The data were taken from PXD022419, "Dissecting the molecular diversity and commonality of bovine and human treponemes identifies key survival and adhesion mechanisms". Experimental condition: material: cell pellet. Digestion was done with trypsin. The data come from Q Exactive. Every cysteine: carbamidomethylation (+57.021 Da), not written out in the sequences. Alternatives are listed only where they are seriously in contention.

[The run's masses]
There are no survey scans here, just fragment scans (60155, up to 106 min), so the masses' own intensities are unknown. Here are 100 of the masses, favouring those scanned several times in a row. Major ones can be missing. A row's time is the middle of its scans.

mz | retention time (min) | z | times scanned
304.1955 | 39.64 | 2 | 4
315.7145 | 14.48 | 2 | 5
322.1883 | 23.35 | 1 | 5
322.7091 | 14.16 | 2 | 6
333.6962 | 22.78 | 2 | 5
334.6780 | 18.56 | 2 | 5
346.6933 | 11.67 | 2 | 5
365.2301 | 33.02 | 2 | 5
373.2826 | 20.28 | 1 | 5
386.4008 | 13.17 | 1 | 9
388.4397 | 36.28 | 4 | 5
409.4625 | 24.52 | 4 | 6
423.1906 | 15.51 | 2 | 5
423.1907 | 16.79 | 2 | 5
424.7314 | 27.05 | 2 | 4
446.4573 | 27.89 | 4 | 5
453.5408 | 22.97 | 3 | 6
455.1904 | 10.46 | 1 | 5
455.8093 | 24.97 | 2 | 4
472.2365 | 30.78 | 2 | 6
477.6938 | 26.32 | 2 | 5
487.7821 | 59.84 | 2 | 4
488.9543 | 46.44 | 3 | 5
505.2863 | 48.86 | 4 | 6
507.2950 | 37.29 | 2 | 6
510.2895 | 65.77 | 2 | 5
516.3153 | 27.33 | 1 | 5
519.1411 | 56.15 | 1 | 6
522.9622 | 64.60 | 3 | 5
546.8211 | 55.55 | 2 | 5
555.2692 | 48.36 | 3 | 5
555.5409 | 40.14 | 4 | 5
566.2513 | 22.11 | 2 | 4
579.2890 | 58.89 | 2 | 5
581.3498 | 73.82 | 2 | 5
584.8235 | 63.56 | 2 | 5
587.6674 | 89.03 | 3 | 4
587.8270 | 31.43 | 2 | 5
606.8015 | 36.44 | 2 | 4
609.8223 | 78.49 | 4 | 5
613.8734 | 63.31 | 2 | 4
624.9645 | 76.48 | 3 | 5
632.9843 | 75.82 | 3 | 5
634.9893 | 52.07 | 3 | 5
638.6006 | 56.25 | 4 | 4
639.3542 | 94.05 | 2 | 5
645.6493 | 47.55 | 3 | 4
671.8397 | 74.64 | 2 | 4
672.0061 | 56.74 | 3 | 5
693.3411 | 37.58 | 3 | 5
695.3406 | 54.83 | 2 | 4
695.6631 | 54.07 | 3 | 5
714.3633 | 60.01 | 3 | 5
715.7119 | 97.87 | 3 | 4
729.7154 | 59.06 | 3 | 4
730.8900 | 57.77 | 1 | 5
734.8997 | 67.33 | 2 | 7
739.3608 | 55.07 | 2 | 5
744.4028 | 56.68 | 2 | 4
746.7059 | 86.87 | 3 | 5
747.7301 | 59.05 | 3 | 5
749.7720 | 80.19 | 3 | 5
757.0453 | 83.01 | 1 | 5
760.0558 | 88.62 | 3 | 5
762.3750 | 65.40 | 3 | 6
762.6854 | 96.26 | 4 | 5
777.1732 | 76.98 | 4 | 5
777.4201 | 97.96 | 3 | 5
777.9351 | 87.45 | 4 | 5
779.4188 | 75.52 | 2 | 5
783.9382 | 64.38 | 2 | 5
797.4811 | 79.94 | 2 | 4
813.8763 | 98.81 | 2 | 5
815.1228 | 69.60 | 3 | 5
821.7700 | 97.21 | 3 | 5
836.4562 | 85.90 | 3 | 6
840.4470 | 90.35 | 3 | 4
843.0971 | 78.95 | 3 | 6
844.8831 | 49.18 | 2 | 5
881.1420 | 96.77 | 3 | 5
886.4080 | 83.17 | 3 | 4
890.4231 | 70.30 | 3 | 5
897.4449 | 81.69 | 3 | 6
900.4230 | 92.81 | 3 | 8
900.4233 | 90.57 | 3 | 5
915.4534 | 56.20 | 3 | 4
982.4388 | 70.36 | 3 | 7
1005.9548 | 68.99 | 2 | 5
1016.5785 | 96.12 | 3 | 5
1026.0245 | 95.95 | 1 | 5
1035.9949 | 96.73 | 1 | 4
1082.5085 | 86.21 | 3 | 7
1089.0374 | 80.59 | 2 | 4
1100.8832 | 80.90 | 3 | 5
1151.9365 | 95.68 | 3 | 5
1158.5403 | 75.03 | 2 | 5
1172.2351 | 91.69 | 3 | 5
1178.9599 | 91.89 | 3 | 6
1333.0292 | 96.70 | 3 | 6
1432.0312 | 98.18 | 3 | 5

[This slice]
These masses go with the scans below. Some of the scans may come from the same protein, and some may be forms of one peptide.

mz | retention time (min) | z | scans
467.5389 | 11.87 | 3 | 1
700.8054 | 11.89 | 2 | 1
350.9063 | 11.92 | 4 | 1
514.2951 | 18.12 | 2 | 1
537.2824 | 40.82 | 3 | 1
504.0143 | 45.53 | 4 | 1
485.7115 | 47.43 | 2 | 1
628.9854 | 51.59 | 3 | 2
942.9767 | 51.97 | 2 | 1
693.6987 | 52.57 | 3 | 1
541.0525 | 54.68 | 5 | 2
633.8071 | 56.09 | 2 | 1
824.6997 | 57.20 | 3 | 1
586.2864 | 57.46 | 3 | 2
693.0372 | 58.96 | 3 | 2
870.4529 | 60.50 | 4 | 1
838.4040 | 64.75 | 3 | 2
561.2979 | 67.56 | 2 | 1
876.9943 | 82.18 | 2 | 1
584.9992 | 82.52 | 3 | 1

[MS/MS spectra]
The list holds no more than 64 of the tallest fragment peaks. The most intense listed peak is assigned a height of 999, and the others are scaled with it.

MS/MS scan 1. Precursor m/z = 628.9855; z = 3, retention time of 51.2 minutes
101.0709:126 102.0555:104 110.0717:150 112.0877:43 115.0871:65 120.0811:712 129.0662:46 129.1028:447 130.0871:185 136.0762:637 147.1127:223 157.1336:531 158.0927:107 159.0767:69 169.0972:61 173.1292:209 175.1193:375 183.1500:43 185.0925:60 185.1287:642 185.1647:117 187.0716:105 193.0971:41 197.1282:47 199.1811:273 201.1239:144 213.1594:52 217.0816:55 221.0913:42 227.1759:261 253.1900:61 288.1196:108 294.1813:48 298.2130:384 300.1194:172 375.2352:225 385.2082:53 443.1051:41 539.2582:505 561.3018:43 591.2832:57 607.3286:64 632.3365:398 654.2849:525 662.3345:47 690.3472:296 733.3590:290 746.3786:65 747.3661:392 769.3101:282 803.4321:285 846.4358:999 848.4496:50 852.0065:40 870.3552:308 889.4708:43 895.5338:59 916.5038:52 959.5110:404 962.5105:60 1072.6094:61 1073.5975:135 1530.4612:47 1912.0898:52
Proposed peptide: KFADEVIIVTDDGSYGR
Assignment confidence: 99%
Annotated peaks:
  102.0555 E immonium
  112.0877 R-NH3 immonium
  120.0811 F immonium
  136.0762 Y immonium
  158.0927 y1-NH3
  175.1193 y1
  539.2582 y5
  591.2832 b5
  607.3286 b11-H2O^2
  654.2849 y6
  690.3472 b6
  769.3101 y7
  803.4321 b7
  870.3552 y8

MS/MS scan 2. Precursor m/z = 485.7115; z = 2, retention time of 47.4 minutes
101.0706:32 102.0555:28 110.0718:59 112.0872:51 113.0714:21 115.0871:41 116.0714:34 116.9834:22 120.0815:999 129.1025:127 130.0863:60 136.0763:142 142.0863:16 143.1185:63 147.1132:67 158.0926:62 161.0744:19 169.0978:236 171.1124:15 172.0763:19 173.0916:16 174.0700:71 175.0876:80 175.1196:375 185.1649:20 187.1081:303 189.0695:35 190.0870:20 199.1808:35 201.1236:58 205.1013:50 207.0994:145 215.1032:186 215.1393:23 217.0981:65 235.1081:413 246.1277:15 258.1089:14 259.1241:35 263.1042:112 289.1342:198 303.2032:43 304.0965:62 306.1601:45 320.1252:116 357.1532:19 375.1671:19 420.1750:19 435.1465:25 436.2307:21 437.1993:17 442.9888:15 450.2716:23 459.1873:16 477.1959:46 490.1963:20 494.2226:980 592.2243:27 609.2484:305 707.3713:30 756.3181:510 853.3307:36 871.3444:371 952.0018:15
Proposed peptide: VDFDGMMR
Assignment confidence: 99%
Annotated peaks:
  112.0872 R-NH3 immonium
  120.0815 F immonium
  158.0926 y1-NH3
  161.0744 int. GM-CO
  175.1196 y1
  187.1081 a2
  189.0695 int. GM
  215.1032 b2
  235.1081 int. DF-CO
  263.1042 int. DF
  289.1342 y2-NH3
  304.0965 int. DGM
  306.1601 y2
  320.1252 int. FDG
  420.1750 y3-NH3
  437.1993 y3
  459.1873 b4-H2O
  477.1959 b4
  494.2226 y4
  592.2243 y5-NH3
  609.2484 y5
  756.3181 y6
  853.3307 y7-H2O
  871.3444 y7

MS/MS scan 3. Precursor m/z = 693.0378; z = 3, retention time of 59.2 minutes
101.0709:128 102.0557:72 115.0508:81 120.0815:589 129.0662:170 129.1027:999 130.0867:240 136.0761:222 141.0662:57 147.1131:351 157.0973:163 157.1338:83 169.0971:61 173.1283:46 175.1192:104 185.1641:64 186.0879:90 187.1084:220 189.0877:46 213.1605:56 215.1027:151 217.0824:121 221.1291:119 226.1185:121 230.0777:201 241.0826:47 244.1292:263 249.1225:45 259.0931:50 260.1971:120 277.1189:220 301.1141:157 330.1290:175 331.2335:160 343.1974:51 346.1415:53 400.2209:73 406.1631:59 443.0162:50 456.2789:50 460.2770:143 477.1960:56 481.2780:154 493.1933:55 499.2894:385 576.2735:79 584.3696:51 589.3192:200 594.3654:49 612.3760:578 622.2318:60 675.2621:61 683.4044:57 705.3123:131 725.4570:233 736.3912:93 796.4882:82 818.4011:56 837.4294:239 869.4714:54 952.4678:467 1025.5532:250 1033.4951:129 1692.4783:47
Proposed peptide: no confident match
Part of the spectrum fits: GVDKVIIAGGDVDTFEEAIK, 3+, precursor 692.70. Ions: y1 147.1131, b2 157.0973, y2 260.1971, y3 331.2335, b4 400.2209, y4 460.2770, b5 499.2894, y5 589.3192, b6 612.3760, b7 725.4570, y6 736.3912, b8 796.4882, y7 837.4294, y8 952.4678

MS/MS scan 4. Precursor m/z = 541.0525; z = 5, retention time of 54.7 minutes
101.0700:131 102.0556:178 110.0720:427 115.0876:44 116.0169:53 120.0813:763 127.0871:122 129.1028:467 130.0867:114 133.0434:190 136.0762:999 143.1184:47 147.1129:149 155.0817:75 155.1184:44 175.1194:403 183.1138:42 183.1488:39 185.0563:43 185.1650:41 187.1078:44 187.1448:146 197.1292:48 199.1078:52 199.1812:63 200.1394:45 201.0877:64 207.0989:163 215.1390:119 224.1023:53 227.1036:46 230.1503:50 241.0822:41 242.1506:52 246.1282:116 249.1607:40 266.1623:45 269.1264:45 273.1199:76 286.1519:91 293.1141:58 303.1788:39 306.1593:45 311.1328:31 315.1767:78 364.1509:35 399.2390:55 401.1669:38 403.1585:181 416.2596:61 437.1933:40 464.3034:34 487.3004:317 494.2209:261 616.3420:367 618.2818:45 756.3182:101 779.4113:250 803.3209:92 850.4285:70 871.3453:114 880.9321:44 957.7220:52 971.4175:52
Relative to scan 2, this peptide measures about 1730.82 Da heavier. Shared peaks include that scan's y1, y2, y4, y6 and y7.
Proposed peptide: TKFVCVDGPEFDAHKVDFDGMMR
Assignment confidence: 90%
Annotated peaks:
  102.0556 E immonium
  110.0720 H immonium
  120.0813 F immonium
  133.0434 C(cam) immonium
  175.1194 y1
  230.1503 b2
  306.1593 y2
  494.2209 y4
  618.2818 y10^2
  756.3182 y6
  871.3453 y7
Looks chimeric with: SNAELQEAYEALQR, 3+, precursor 541.27. Ions: b3 273.1199, y2 303.1788, y3 416.2596, y4 487.3004, y5 616.3420, y6 779.4113

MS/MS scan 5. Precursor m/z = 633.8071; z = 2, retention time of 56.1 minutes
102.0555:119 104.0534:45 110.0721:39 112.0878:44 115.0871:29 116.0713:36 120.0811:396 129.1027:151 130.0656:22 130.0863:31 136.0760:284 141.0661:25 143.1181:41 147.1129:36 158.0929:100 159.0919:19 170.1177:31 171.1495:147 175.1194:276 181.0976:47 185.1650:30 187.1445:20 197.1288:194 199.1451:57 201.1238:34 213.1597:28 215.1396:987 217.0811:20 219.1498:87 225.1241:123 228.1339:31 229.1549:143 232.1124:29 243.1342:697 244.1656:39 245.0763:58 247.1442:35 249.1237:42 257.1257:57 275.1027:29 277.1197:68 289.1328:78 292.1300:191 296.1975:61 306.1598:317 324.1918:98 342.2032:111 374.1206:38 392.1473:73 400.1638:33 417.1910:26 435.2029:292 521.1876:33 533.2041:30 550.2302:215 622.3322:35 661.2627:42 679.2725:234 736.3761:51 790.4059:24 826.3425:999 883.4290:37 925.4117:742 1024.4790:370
Proposed peptide: ELVVFEDEMR
Assignment confidence: 99%
Annotated peaks:
  102.0555 a1
  104.0534 M immonium
  112.0878 R-NH3 immonium
  120.0811 F immonium
  158.0929 y1-NH3
  171.1495 int. VV-CO
  175.1194 y1
  185.1650 int. LV-CO
  199.1451 int. VV
  213.1597 int. LV
  215.1396 a2
  217.0811 int. ED-CO
  219.1498 int. VF-CO
  225.1241 b2-H2O
  243.1342 b2
  245.0763 int. ED
  247.1442 int. VF
  249.1237 int. FE-CO
  277.1197 int. FE
  289.1328 y2-NH3
  306.1598 y2
  324.1918 b3-H2O
  342.2032 b3
  374.1206 int. EDE
  392.1473 int. FED
  417.1910 y3-H2O
  435.2029 y3
  521.1876 int. FEDE
  533.2041 y4-NH3
  550.2302 y4
  661.2627 y5-H2O
  679.2725 y5
  826.3425 y6
  925.4117 y7
  1024.4790 y8

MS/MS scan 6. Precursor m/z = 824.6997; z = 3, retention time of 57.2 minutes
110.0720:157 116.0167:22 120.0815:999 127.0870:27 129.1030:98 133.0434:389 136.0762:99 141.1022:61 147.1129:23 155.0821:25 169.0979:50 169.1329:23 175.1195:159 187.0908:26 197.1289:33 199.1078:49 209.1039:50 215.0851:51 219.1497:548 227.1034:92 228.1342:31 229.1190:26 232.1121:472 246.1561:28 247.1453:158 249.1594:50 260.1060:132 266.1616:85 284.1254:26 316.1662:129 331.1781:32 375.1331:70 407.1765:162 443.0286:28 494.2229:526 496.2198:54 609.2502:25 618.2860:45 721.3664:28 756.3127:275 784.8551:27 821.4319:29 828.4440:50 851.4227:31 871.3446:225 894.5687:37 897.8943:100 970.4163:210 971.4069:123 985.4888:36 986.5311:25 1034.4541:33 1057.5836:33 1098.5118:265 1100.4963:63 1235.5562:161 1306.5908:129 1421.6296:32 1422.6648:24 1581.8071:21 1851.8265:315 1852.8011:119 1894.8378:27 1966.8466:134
Relative to scan 4, this peptide measures about 229.15 Da lighter. Recurring here: that scan's y1, y4, y6, y7 and y10^2.
Proposed peptide: FVCVDGPEFDAHKVDFDGMMR
Assignment confidence: 99%
Annotated peaks:
  110.0720 H immonium
  120.0815 F immonium
  127.0870 int. GP-CO
  133.0434 C(cam) immonium
  155.0821 int. GP
  175.1195 y1
  199.1078 int. PE-CO
  209.1039 int. AH
  219.1497 a2
  227.1034 int. PE
  232.1121 int. VC-CO
  247.1453 b2
  260.1060 int. VC
  266.1616 int. HK
  284.1254 int. GPE
  375.1331 int. CVD
  407.1765 b3
  494.2229 y4
  609.2502 y5
  618.2860 y10^2
  756.3127 y6
  784.8551 y13^2
  871.3446 y7
  897.8943 y15^2
  970.4163 y8
  1098.5118 y9
  1235.5562 y10
  1421.6296 y12
  1851.8265 y16
  1966.8466 y17

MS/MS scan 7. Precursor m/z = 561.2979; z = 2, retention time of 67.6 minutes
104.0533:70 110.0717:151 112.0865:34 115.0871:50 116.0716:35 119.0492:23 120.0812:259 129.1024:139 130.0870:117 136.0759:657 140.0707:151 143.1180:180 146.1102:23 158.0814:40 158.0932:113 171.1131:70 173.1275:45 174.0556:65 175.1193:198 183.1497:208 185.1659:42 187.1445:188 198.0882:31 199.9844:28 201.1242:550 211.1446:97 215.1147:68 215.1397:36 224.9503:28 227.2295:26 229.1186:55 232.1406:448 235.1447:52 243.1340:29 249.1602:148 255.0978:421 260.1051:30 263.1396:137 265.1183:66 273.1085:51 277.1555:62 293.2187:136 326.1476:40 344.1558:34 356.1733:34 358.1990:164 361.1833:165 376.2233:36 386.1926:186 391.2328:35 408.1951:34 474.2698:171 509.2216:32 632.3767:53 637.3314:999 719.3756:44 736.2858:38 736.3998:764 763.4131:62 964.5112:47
Proposed peptide: no reliable match

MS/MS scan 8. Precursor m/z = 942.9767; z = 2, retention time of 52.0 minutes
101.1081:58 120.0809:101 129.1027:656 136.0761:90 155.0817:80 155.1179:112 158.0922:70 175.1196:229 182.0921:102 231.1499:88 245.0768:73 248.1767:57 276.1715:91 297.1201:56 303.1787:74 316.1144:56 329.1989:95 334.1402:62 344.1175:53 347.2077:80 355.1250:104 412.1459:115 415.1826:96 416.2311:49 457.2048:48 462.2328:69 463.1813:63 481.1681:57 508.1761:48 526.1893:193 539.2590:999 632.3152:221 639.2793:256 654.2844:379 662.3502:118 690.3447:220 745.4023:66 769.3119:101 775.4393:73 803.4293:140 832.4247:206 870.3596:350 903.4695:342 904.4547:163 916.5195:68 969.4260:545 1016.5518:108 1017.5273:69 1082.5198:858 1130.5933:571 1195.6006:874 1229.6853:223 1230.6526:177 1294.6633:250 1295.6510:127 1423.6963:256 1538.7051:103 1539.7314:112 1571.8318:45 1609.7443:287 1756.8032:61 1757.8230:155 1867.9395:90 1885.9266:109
Same neutral mass as scan 1, in a different charge state. Recurring here: that scan's b6, b7, y1, y5, y6, y7 and y8.
Proposed peptide: KFADEVIIVTDDGSYGR
Assignment confidence: 99%
Annotated peaks:
  101.1081 a1
  120.0809 F immonium
  136.0761 Y immonium
  158.0922 y1-NH3
  175.1196 y1
  245.0768 int. DE
  248.1767 a2
  276.1715 b2
  316.1144 int. ADE
  329.1989 b3-H2O
  334.1402 int. FAD
  347.2077 b3
  415.1826 int. ADEV
  462.2328 b4
  463.1813 int. FADE
  539.2590 y5
  654.2844 y6
  662.3502 a6
  690.3447 b6
  769.3119 y7
  775.4393 a7
  803.4293 b7
  870.3596 y8
  916.5195 b8
  969.4260 y9
  1082.5198 y10
  1195.6006 y11
  1294.6633 y12
  1423.6963 y13
  1538.7051 y14
  1609.7443 y15

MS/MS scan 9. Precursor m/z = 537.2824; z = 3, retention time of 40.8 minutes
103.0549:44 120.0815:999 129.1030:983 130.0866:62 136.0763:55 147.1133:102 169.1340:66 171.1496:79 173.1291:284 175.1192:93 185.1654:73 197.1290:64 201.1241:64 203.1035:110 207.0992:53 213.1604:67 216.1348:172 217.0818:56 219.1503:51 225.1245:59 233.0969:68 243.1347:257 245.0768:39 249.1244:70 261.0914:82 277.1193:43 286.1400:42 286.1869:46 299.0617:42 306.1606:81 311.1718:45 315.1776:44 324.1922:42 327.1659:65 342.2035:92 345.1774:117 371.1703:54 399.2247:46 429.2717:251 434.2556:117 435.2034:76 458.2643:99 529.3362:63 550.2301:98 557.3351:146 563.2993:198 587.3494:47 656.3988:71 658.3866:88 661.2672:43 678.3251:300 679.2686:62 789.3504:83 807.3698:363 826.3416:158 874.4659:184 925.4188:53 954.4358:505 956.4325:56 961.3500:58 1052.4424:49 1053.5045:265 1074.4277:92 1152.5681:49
Proposed peptide: SKELVVFEDEMRK
Assignment confidence: 99%
Annotated peaks:
  120.0815 F immonium
  129.1030 y1-H2O
  130.0866 y1-NH3
  147.1133 y1
  185.1654 int. LV-CO
  213.1604 int. LV
  216.1348 b2
  217.0818 int. ED-CO
  225.1245 int. EL-H2O
  233.0969 int. EM-CO
  243.1347 int. EL
  245.0768 int. ED
  249.1244 int. FE-CO
  261.0914 int. EM
  277.1193 int. FE
  286.1869 y2-NH3
  324.1922 int. ELV-H2O
  327.1659 b3-H2O
  342.2035 int. ELV
  345.1774 b3
  434.2556 y3
  458.2643 b4
  529.3362 a5
  557.3351 b5
  563.2993 y4
  656.3988 b6
  678.3251 y5
  789.3504 y6-H2O
  807.3698 y6
  954.4358 y7
  1053.5045 y8
  1152.5681 y9

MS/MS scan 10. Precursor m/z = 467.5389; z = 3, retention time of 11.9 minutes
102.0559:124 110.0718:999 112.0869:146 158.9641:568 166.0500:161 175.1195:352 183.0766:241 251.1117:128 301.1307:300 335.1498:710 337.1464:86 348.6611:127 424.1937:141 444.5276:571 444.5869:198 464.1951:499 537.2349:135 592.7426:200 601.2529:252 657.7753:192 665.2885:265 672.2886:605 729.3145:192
Proposed peptide: AQEERDAHECR
Assignment confidence: 95%
Annotated peaks:
  102.0559 E immonium
  110.0718 H immonium
  112.0869 R-NH3 immonium
  175.1195 y1
  183.0766 b2-NH3
  301.1307 y4^2
  335.1498 y2
  464.1951 y3
  592.7426 y9-NH3^2
  601.2529 y4
  665.2885 y10^2
  672.2886 y5
  729.3145 b6

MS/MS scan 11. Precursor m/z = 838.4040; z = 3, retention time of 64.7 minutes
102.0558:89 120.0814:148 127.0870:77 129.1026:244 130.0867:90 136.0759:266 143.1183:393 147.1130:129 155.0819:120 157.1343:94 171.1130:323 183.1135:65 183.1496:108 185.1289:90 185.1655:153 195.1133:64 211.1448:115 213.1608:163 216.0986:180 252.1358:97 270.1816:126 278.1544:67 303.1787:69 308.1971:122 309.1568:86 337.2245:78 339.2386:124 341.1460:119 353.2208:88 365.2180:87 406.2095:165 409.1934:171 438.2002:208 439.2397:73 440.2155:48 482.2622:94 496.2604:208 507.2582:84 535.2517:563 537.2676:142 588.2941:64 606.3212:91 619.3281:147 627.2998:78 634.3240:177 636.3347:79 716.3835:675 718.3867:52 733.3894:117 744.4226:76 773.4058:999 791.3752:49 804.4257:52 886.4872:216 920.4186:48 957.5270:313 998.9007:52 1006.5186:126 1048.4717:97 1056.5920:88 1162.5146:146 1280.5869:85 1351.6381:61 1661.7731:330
Proposed peptide: EYCEQNPPPNEVVAIGPPIMMK
Assignment confidence: 90%
Annotated peaks:
  102.0558 a1
  129.1026 y1-H2O
  130.0867 y1-NH3
  136.0759 Y immonium
  147.1130 y1
  252.1358 int. GPP
  270.1816 int. VVA
  278.1544 y2
  308.1971 int. PPI
  309.1568 int. NPP
  341.1460 int. PNE
  365.2180 int. IGPP
  406.2095 int. NPPP
  409.1934 y3
  438.2002 int. PPNE
  439.2397 int. PPIM
  440.2155 int. PNEV
  535.2517 int. PPPNE
  537.2676 int. PPNEV
  619.3281 y5
  634.3240 int. PPPNEV
  636.3347 int. PPNEVV
  716.3835 y6
  773.4058 y7
  886.4872 y8
  957.5270 y9
  1056.5920 y10

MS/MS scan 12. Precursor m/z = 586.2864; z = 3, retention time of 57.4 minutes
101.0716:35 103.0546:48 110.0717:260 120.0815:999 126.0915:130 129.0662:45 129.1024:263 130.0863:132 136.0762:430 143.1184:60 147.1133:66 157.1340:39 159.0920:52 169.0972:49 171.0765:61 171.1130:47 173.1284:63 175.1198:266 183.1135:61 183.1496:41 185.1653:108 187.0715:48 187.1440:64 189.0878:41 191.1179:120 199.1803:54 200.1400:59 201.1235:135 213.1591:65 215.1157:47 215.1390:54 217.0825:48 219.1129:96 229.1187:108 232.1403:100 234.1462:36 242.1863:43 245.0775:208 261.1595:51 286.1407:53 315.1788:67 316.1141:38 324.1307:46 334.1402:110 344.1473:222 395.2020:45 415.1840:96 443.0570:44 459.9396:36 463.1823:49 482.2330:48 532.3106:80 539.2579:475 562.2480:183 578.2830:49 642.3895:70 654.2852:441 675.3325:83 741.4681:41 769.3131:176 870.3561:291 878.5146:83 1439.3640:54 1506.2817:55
Against scan 1, this peptide measures about 128.10 Da lighter. Recurring here: that scan's y1, y5, y6, y7 and y8. Moved by the same mass: scan 1's b5 to 463.1823 (b4 here), b6 to 562.2480 (b5 here), b7 to 675.3325 (b6 here).
Proposed peptide: FADEVIIVTDDGSYGR
Assignment confidence: 99%
Annotated peaks:
  120.0815 F immonium
  136.0762 Y immonium
  173.1284 int. VT-CO
  175.1198 y1
  183.1135 int. VT-H2O
  185.1653 int. VI-CO
  187.0715 int. AD
  189.0878 int. TD-CO
  191.1179 a2
  201.1235 int. VT
  213.1591 int. VI
  215.1157 y2-NH3
  217.0825 int. TD
  219.1129 b2
  229.1187 int. EV
  232.1403 y2
  245.0775 int. DE
  316.1141 int. ADE
  334.1402 b3
  344.1473 int. DEV
  395.2020 y3
  415.1840 int. ADEV
  463.1823 b4
  482.2330 y4
  539.2579 y5
  562.2480 b5
  654.2852 y6
  675.3325 b6
  769.3131 y7
  870.3561 y8

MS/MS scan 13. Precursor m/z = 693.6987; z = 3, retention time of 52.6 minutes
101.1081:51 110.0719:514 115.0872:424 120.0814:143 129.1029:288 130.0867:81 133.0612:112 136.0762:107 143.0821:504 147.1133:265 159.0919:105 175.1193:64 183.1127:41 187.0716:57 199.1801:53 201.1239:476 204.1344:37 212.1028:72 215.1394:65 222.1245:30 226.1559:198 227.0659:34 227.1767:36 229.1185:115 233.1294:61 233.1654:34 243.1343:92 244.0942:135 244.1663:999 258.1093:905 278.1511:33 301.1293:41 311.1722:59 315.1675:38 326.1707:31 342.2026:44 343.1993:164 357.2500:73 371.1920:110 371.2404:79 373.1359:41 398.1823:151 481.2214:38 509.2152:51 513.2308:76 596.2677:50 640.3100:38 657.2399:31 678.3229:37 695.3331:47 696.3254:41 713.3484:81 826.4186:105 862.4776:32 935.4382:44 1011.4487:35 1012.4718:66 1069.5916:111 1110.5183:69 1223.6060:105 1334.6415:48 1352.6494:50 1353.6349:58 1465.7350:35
Proposed peptide: AADILEPYHPNVSDTVIPK
Assignment confidence: 90%
Annotated peaks:
  101.1081 K immonium
  110.0719 H immonium
  115.0872 a2
  129.1029 y1-H2O
  130.0867 y1-NH3
  136.0762 Y immonium
  143.0821 b2
  147.1133 y1
  183.1127 int. TV-H2O
  187.0716 int. AD
  199.1801 int. IL-CO
  201.1239 int. TV
  212.1028 int. PN
  215.1394 int. LE-CO
  226.1559 y2-H2O
  227.1767 int. IL
  229.1185 int. DI
  243.1343 int. LE
  244.1663 y2
  258.1093 b3
  301.1293 int. YH
  311.1722 int. PNV
  342.2026 int. DIL
  343.1993 a4
  357.2500 y3
  371.1920 b4
  398.1823 int. PYH
  513.2308 int. PNVSD
  1069.5916 y10

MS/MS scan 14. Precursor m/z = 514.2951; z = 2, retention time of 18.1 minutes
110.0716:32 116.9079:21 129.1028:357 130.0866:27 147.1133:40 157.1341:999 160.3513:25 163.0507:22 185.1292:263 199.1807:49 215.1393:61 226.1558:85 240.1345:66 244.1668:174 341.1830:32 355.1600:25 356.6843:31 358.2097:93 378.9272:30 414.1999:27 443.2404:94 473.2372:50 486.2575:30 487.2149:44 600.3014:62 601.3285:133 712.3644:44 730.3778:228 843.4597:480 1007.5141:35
Proposed peptide: AILEKDNPK
Assignment confidence: 99%
Annotated peaks:
  129.1028 y1-H2O
  130.0866 y1-NH3
  147.1133 y1
  157.1341 a2
  185.1292 b2
  226.1558 y2-H2O
  244.1668 y2
  341.1830 y3-NH3
  356.6843 y6-H2O^2
  358.2097 y3
  473.2372 y4
  486.2575 int. LEKD
  487.2149 int. EKDN
  601.3285 y5
  712.3644 y6-H2O
  730.3778 y6
  843.4597 y7

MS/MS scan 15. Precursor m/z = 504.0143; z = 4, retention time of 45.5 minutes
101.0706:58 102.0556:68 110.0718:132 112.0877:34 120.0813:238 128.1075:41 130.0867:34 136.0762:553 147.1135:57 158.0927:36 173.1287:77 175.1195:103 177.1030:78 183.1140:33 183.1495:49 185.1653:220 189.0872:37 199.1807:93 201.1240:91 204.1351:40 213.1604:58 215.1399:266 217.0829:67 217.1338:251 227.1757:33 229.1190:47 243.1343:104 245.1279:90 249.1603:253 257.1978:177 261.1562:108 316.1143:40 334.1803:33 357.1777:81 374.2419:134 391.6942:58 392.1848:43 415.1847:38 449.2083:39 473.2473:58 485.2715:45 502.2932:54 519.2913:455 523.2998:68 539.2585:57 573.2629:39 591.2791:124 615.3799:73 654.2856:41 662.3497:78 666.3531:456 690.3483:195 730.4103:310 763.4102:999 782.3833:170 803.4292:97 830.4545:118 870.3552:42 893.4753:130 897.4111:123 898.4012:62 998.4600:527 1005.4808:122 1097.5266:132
Relative to scan 8, this peptide measures about 128.09 Da heavier. Recurring here: scan 8's b6 and b7. Shifted by that mass: scan 8's y6 to 782.3833 (y7 here), y7 to 897.4111 (y8 here), y8 to 998.4600 (y9 here), y9 to 1097.5266 (y10 here).
Proposed peptide: KFADEVIIVTDDGSYGRK
Assignment confidence: 98%
Annotated peaks:
  102.0556 E immonium
  112.0877 R-NH3 immonium
  120.0813 F immonium
  130.0867 y1-NH3
  136.0762 Y immonium
  147.1135 y1
  316.1143 int. ADE
  334.1803 y6^2
  391.6942 y7^2
  415.1847 int. ADEV
  449.2083 y8^2
  523.2998 y4
  573.2629 b5-H2O
  591.2791 b5
  662.3497 y12^2
  690.3483 b6
  782.3833 y7
  803.4292 b7
  897.4111 y8
  998.4600 y9
  1097.5266 y10
Looks chimeric with: LYDIQLGGK, 2+, precursor 503.78. Ions: y2 204.1351, y3 261.1562, y4 374.2419, b3 392.1848, y7 730.4103, y8 893.4753

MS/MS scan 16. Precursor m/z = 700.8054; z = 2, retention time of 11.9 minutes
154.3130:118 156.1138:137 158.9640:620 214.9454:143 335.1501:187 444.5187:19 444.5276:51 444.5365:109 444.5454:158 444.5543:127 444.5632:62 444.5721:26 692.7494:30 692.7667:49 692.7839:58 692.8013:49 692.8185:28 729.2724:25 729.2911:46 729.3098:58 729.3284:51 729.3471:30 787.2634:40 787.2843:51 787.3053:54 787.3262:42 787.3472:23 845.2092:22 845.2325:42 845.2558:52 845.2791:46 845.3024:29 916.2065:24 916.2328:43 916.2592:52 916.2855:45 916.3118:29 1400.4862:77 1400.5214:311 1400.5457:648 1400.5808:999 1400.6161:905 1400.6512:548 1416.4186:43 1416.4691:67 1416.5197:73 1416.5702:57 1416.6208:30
Proposed peptide: AQEERDAHECR
Assignment confidence: 90%
Annotated peaks:
  335.1501 y2
  729.3098 b6
  787.3053 y6

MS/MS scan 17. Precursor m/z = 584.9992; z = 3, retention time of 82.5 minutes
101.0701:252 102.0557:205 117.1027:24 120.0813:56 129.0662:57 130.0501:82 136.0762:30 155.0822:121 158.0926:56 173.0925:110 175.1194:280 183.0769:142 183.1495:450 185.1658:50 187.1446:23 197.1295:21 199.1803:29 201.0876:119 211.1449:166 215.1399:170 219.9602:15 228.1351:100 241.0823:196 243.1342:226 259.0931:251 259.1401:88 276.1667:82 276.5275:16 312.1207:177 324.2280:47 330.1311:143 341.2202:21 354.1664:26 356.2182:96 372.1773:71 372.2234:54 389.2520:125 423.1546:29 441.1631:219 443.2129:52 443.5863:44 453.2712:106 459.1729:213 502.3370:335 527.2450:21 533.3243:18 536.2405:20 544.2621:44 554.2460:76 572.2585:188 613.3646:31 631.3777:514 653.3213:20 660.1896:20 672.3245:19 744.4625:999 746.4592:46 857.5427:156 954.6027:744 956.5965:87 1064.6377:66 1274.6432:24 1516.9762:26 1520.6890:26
Proposed peptide: EAEEIVQPIIEILTR
Assignment confidence: 99%
Annotated peaks:
  101.0701 Q immonium
  102.0557 a1
  158.0926 y1-NH3
  173.0925 a2
  175.1194 y1
  183.0769 b2-H2O
  183.1495 int. PI-CO
  187.1446 int. LT-CO
  197.1295 int. LT-H2O
  201.0876 b2
  211.1449 int. PI
  215.1399 int. LT
  228.1351 int. VQ
  241.0823 int. EE-H2O
  243.1342 int. EI
  259.0931 int. EE
  259.1401 y2-NH3
  276.1667 y2
  312.1207 b3-H2O
  324.2280 int. PII
  330.1311 b3
  341.2202 int. IVQ
  354.1664 int. EEI-H2O
  356.2182 int. IIE
  372.1773 int. EEI
  372.2234 y3-NH3
  389.2520 y3
  441.1631 b4-H2O
  443.2129 int. AEEI
  453.2712 int. PIIE
  459.1729 b4
  502.3370 y4
  533.3243 y9-NH3^2
  544.2621 a5
  554.2460 b5-H2O
  572.2585 b5
  613.3646 y5-H2O
  631.3777 y5
  653.3213 b6-H2O
  744.4625 y6
  857.5427 y7
  954.6027 y8

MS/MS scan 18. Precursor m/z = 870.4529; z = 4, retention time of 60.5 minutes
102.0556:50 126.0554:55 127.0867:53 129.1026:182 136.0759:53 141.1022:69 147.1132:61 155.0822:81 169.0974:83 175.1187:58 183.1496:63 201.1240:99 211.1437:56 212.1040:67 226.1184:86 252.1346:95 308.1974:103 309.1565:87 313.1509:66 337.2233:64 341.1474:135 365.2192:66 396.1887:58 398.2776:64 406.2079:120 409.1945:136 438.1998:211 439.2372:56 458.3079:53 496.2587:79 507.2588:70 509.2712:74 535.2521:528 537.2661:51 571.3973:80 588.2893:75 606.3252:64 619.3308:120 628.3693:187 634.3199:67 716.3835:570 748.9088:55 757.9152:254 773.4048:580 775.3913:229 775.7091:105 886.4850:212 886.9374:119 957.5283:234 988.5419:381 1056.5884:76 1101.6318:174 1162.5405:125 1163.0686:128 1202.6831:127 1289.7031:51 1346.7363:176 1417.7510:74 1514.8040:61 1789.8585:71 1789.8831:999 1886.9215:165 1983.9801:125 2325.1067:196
Relative to scan 11, this peptide measures about 965.59 Da heavier. The peaks in common include scan 11's y1, y3, y5, y6, y7, y8, y9 and y10.
Proposed peptide: KGLVTEPLKEYCEQNPPPNEVVAIGPPIMMK
Assignment confidence: 90%
Annotated peaks:
  102.0556 E immonium
  127.0867 int. GP-CO
  129.1026 y1-H2O
  136.0759 Y immonium
  141.1022 b3-H2O^2
  147.1132 y1
  155.0822 int. GP
  169.0974 b2-NH3
  183.1496 int. PL-CO
  201.1240 int. VT
  211.1437 int. PL
  212.1040 int. NP
  252.1346 int. GPP
  308.1974 int. PPI
  309.1565 int. NPP
  341.1474 int. PNE
  365.2192 int. IGPP
  398.2776 b4
  406.2079 int. NPPP
  409.1945 y3
  438.1998 int. PPNE
  439.2372 int. PPIM
  535.2521 int. PPPNE
  537.2661 int. PPNEV
  619.3308 y5
  628.3693 b6
  634.3199 int. PPPNEV
  716.3835 y6
  773.4048 y7
  886.4850 y8
  886.9374 b15-NH3^2
  957.5283 y9
  1056.5884 y10
  1789.8831 b15
  1886.9215 b16
  1983.9801 b17

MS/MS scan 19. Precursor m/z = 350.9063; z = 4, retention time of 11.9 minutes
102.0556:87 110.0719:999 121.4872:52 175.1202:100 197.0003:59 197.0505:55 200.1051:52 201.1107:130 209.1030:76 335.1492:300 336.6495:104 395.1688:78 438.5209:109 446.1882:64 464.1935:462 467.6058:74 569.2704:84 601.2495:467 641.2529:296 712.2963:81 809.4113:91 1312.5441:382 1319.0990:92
The same neutral mass as scan 10, in a different charge state and at about the same time. Recurring here: that scan's y1, y2, y3 and y4.
Proposed peptide: AQEERDAHECR
Assignment confidence: 99%
Annotated peaks:
  102.0556 E immonium
  110.0719 H immonium
  175.1202 y1
  200.1051 b2
  209.1030 int. AH
  335.1492 y2
  336.6495 y5^2
  446.1882 y3-H2O
  464.1935 y3
  601.2495 y4
  712.2963 b6-NH3
  1312.5441 y10-NH3

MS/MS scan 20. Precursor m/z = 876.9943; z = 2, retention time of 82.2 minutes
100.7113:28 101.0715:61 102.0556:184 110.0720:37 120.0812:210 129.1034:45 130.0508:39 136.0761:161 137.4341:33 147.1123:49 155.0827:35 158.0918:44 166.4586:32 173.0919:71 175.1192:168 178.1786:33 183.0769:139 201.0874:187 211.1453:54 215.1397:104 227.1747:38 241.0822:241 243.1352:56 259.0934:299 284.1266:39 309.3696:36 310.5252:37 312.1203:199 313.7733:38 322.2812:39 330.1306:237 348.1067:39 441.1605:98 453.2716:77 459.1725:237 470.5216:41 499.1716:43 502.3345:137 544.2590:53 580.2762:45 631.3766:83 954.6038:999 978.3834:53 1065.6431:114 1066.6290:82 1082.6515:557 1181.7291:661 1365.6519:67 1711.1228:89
Same neutral mass as scan 17, in a different charge state and at about the same time. Recurring here: scan 17's b2, b3, b4, y1, y4, y5 and y8.
Proposed peptide: EAEEIVQPIIEILTR
Assignment confidence: 99%
Annotated peaks:
  101.0715 Q immonium
  102.0556 a1
  158.0918 y1-NH3
  173.0919 a2
  175.1192 y1
  183.0769 b2-H2O
  201.0874 b2
  211.1453 int. PI
  215.1397 int. LT
  227.1747 int. II
  241.0822 int. EE-H2O
  243.1352 int. EI
  259.0934 int. EE
  312.1203 b3-H2O
  330.1306 b3
  441.1605 b4-H2O
  453.2716 int. PIIE
  459.1725 b4
  502.3345 y4
  631.3766 y5
  954.6038 y8
  1065.6431 y9-NH3
  1082.6515 y9
  1181.7291 y10

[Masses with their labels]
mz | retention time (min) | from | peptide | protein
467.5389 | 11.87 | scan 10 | AQEERDAHECR | sudB
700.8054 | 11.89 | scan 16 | AQEERDAHECR | sudB
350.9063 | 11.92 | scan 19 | AQEERDAHECR | sudB
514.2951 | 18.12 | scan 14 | AILEKDNPK | ABC transporter, substrate-binding protein, thiB family (A0A0B7GV61)
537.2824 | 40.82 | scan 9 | SKELVVFEDEMRK | sudB
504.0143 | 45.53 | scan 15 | KFADEVIIVTDDGSYGRK | sudB
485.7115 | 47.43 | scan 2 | VDFDGMMR | sudB
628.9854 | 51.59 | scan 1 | KFADEVIIVTDDGSYGR | sudB
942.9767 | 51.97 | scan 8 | KFADEVIIVTDDGSYGR | sudB
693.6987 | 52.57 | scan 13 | AADILEPYHPNVSDTVIPK | ABC transporter, substrate-binding protein, thiB family (A0A0B7GV61)
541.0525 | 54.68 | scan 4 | TKFVCVDGPEFDAHKVDFDGMMR | sudB
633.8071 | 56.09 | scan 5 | ELVVFEDEMR | sudB
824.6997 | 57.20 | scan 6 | FVCVDGPEFDAHKVDFDGMMR | sudB
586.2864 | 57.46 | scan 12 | FADEVIIVTDDGSYGR | sudB
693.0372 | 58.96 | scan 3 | no label | -
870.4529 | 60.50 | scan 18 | KGLVTEPLKEYCEQNPPPNEVVAIGPPIMMK | sudB
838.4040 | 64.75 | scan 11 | EYCEQNPPPNEVVAIGPPIMMK | sudB
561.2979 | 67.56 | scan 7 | no label | -
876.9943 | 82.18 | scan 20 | EAEEIVQPIIEILTR | ABC transporter, substrate-binding protein, thiB family (A0A0B7GV61)
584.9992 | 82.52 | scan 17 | EAEEIVQPIIEILTR | ABC transporter, substrate-binding protein, thiB family (A0A0B7GV61)

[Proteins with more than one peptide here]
- Scans 1, 2, 4, 5, 6, 8, 9, 10, 11, 12, 15, 16, 18 and 19: 11 peptides of Sulfide dehydrogenase subunit beta (sudB, A0A0B7GTU7, Treponema phagedenis). These scans cover residues 136-195, 234-256 and 263-273 of its 277 residues.
- Scans 13, 14, 17 and 20: 3 peptides of ABC transporter, substrate-binding protein, thiB family (FUT82_04110, A0A0B7GV61, Treponema phagedenis). These scans cover residues 79-87, 104-122 and 325-339 of its 339 residues.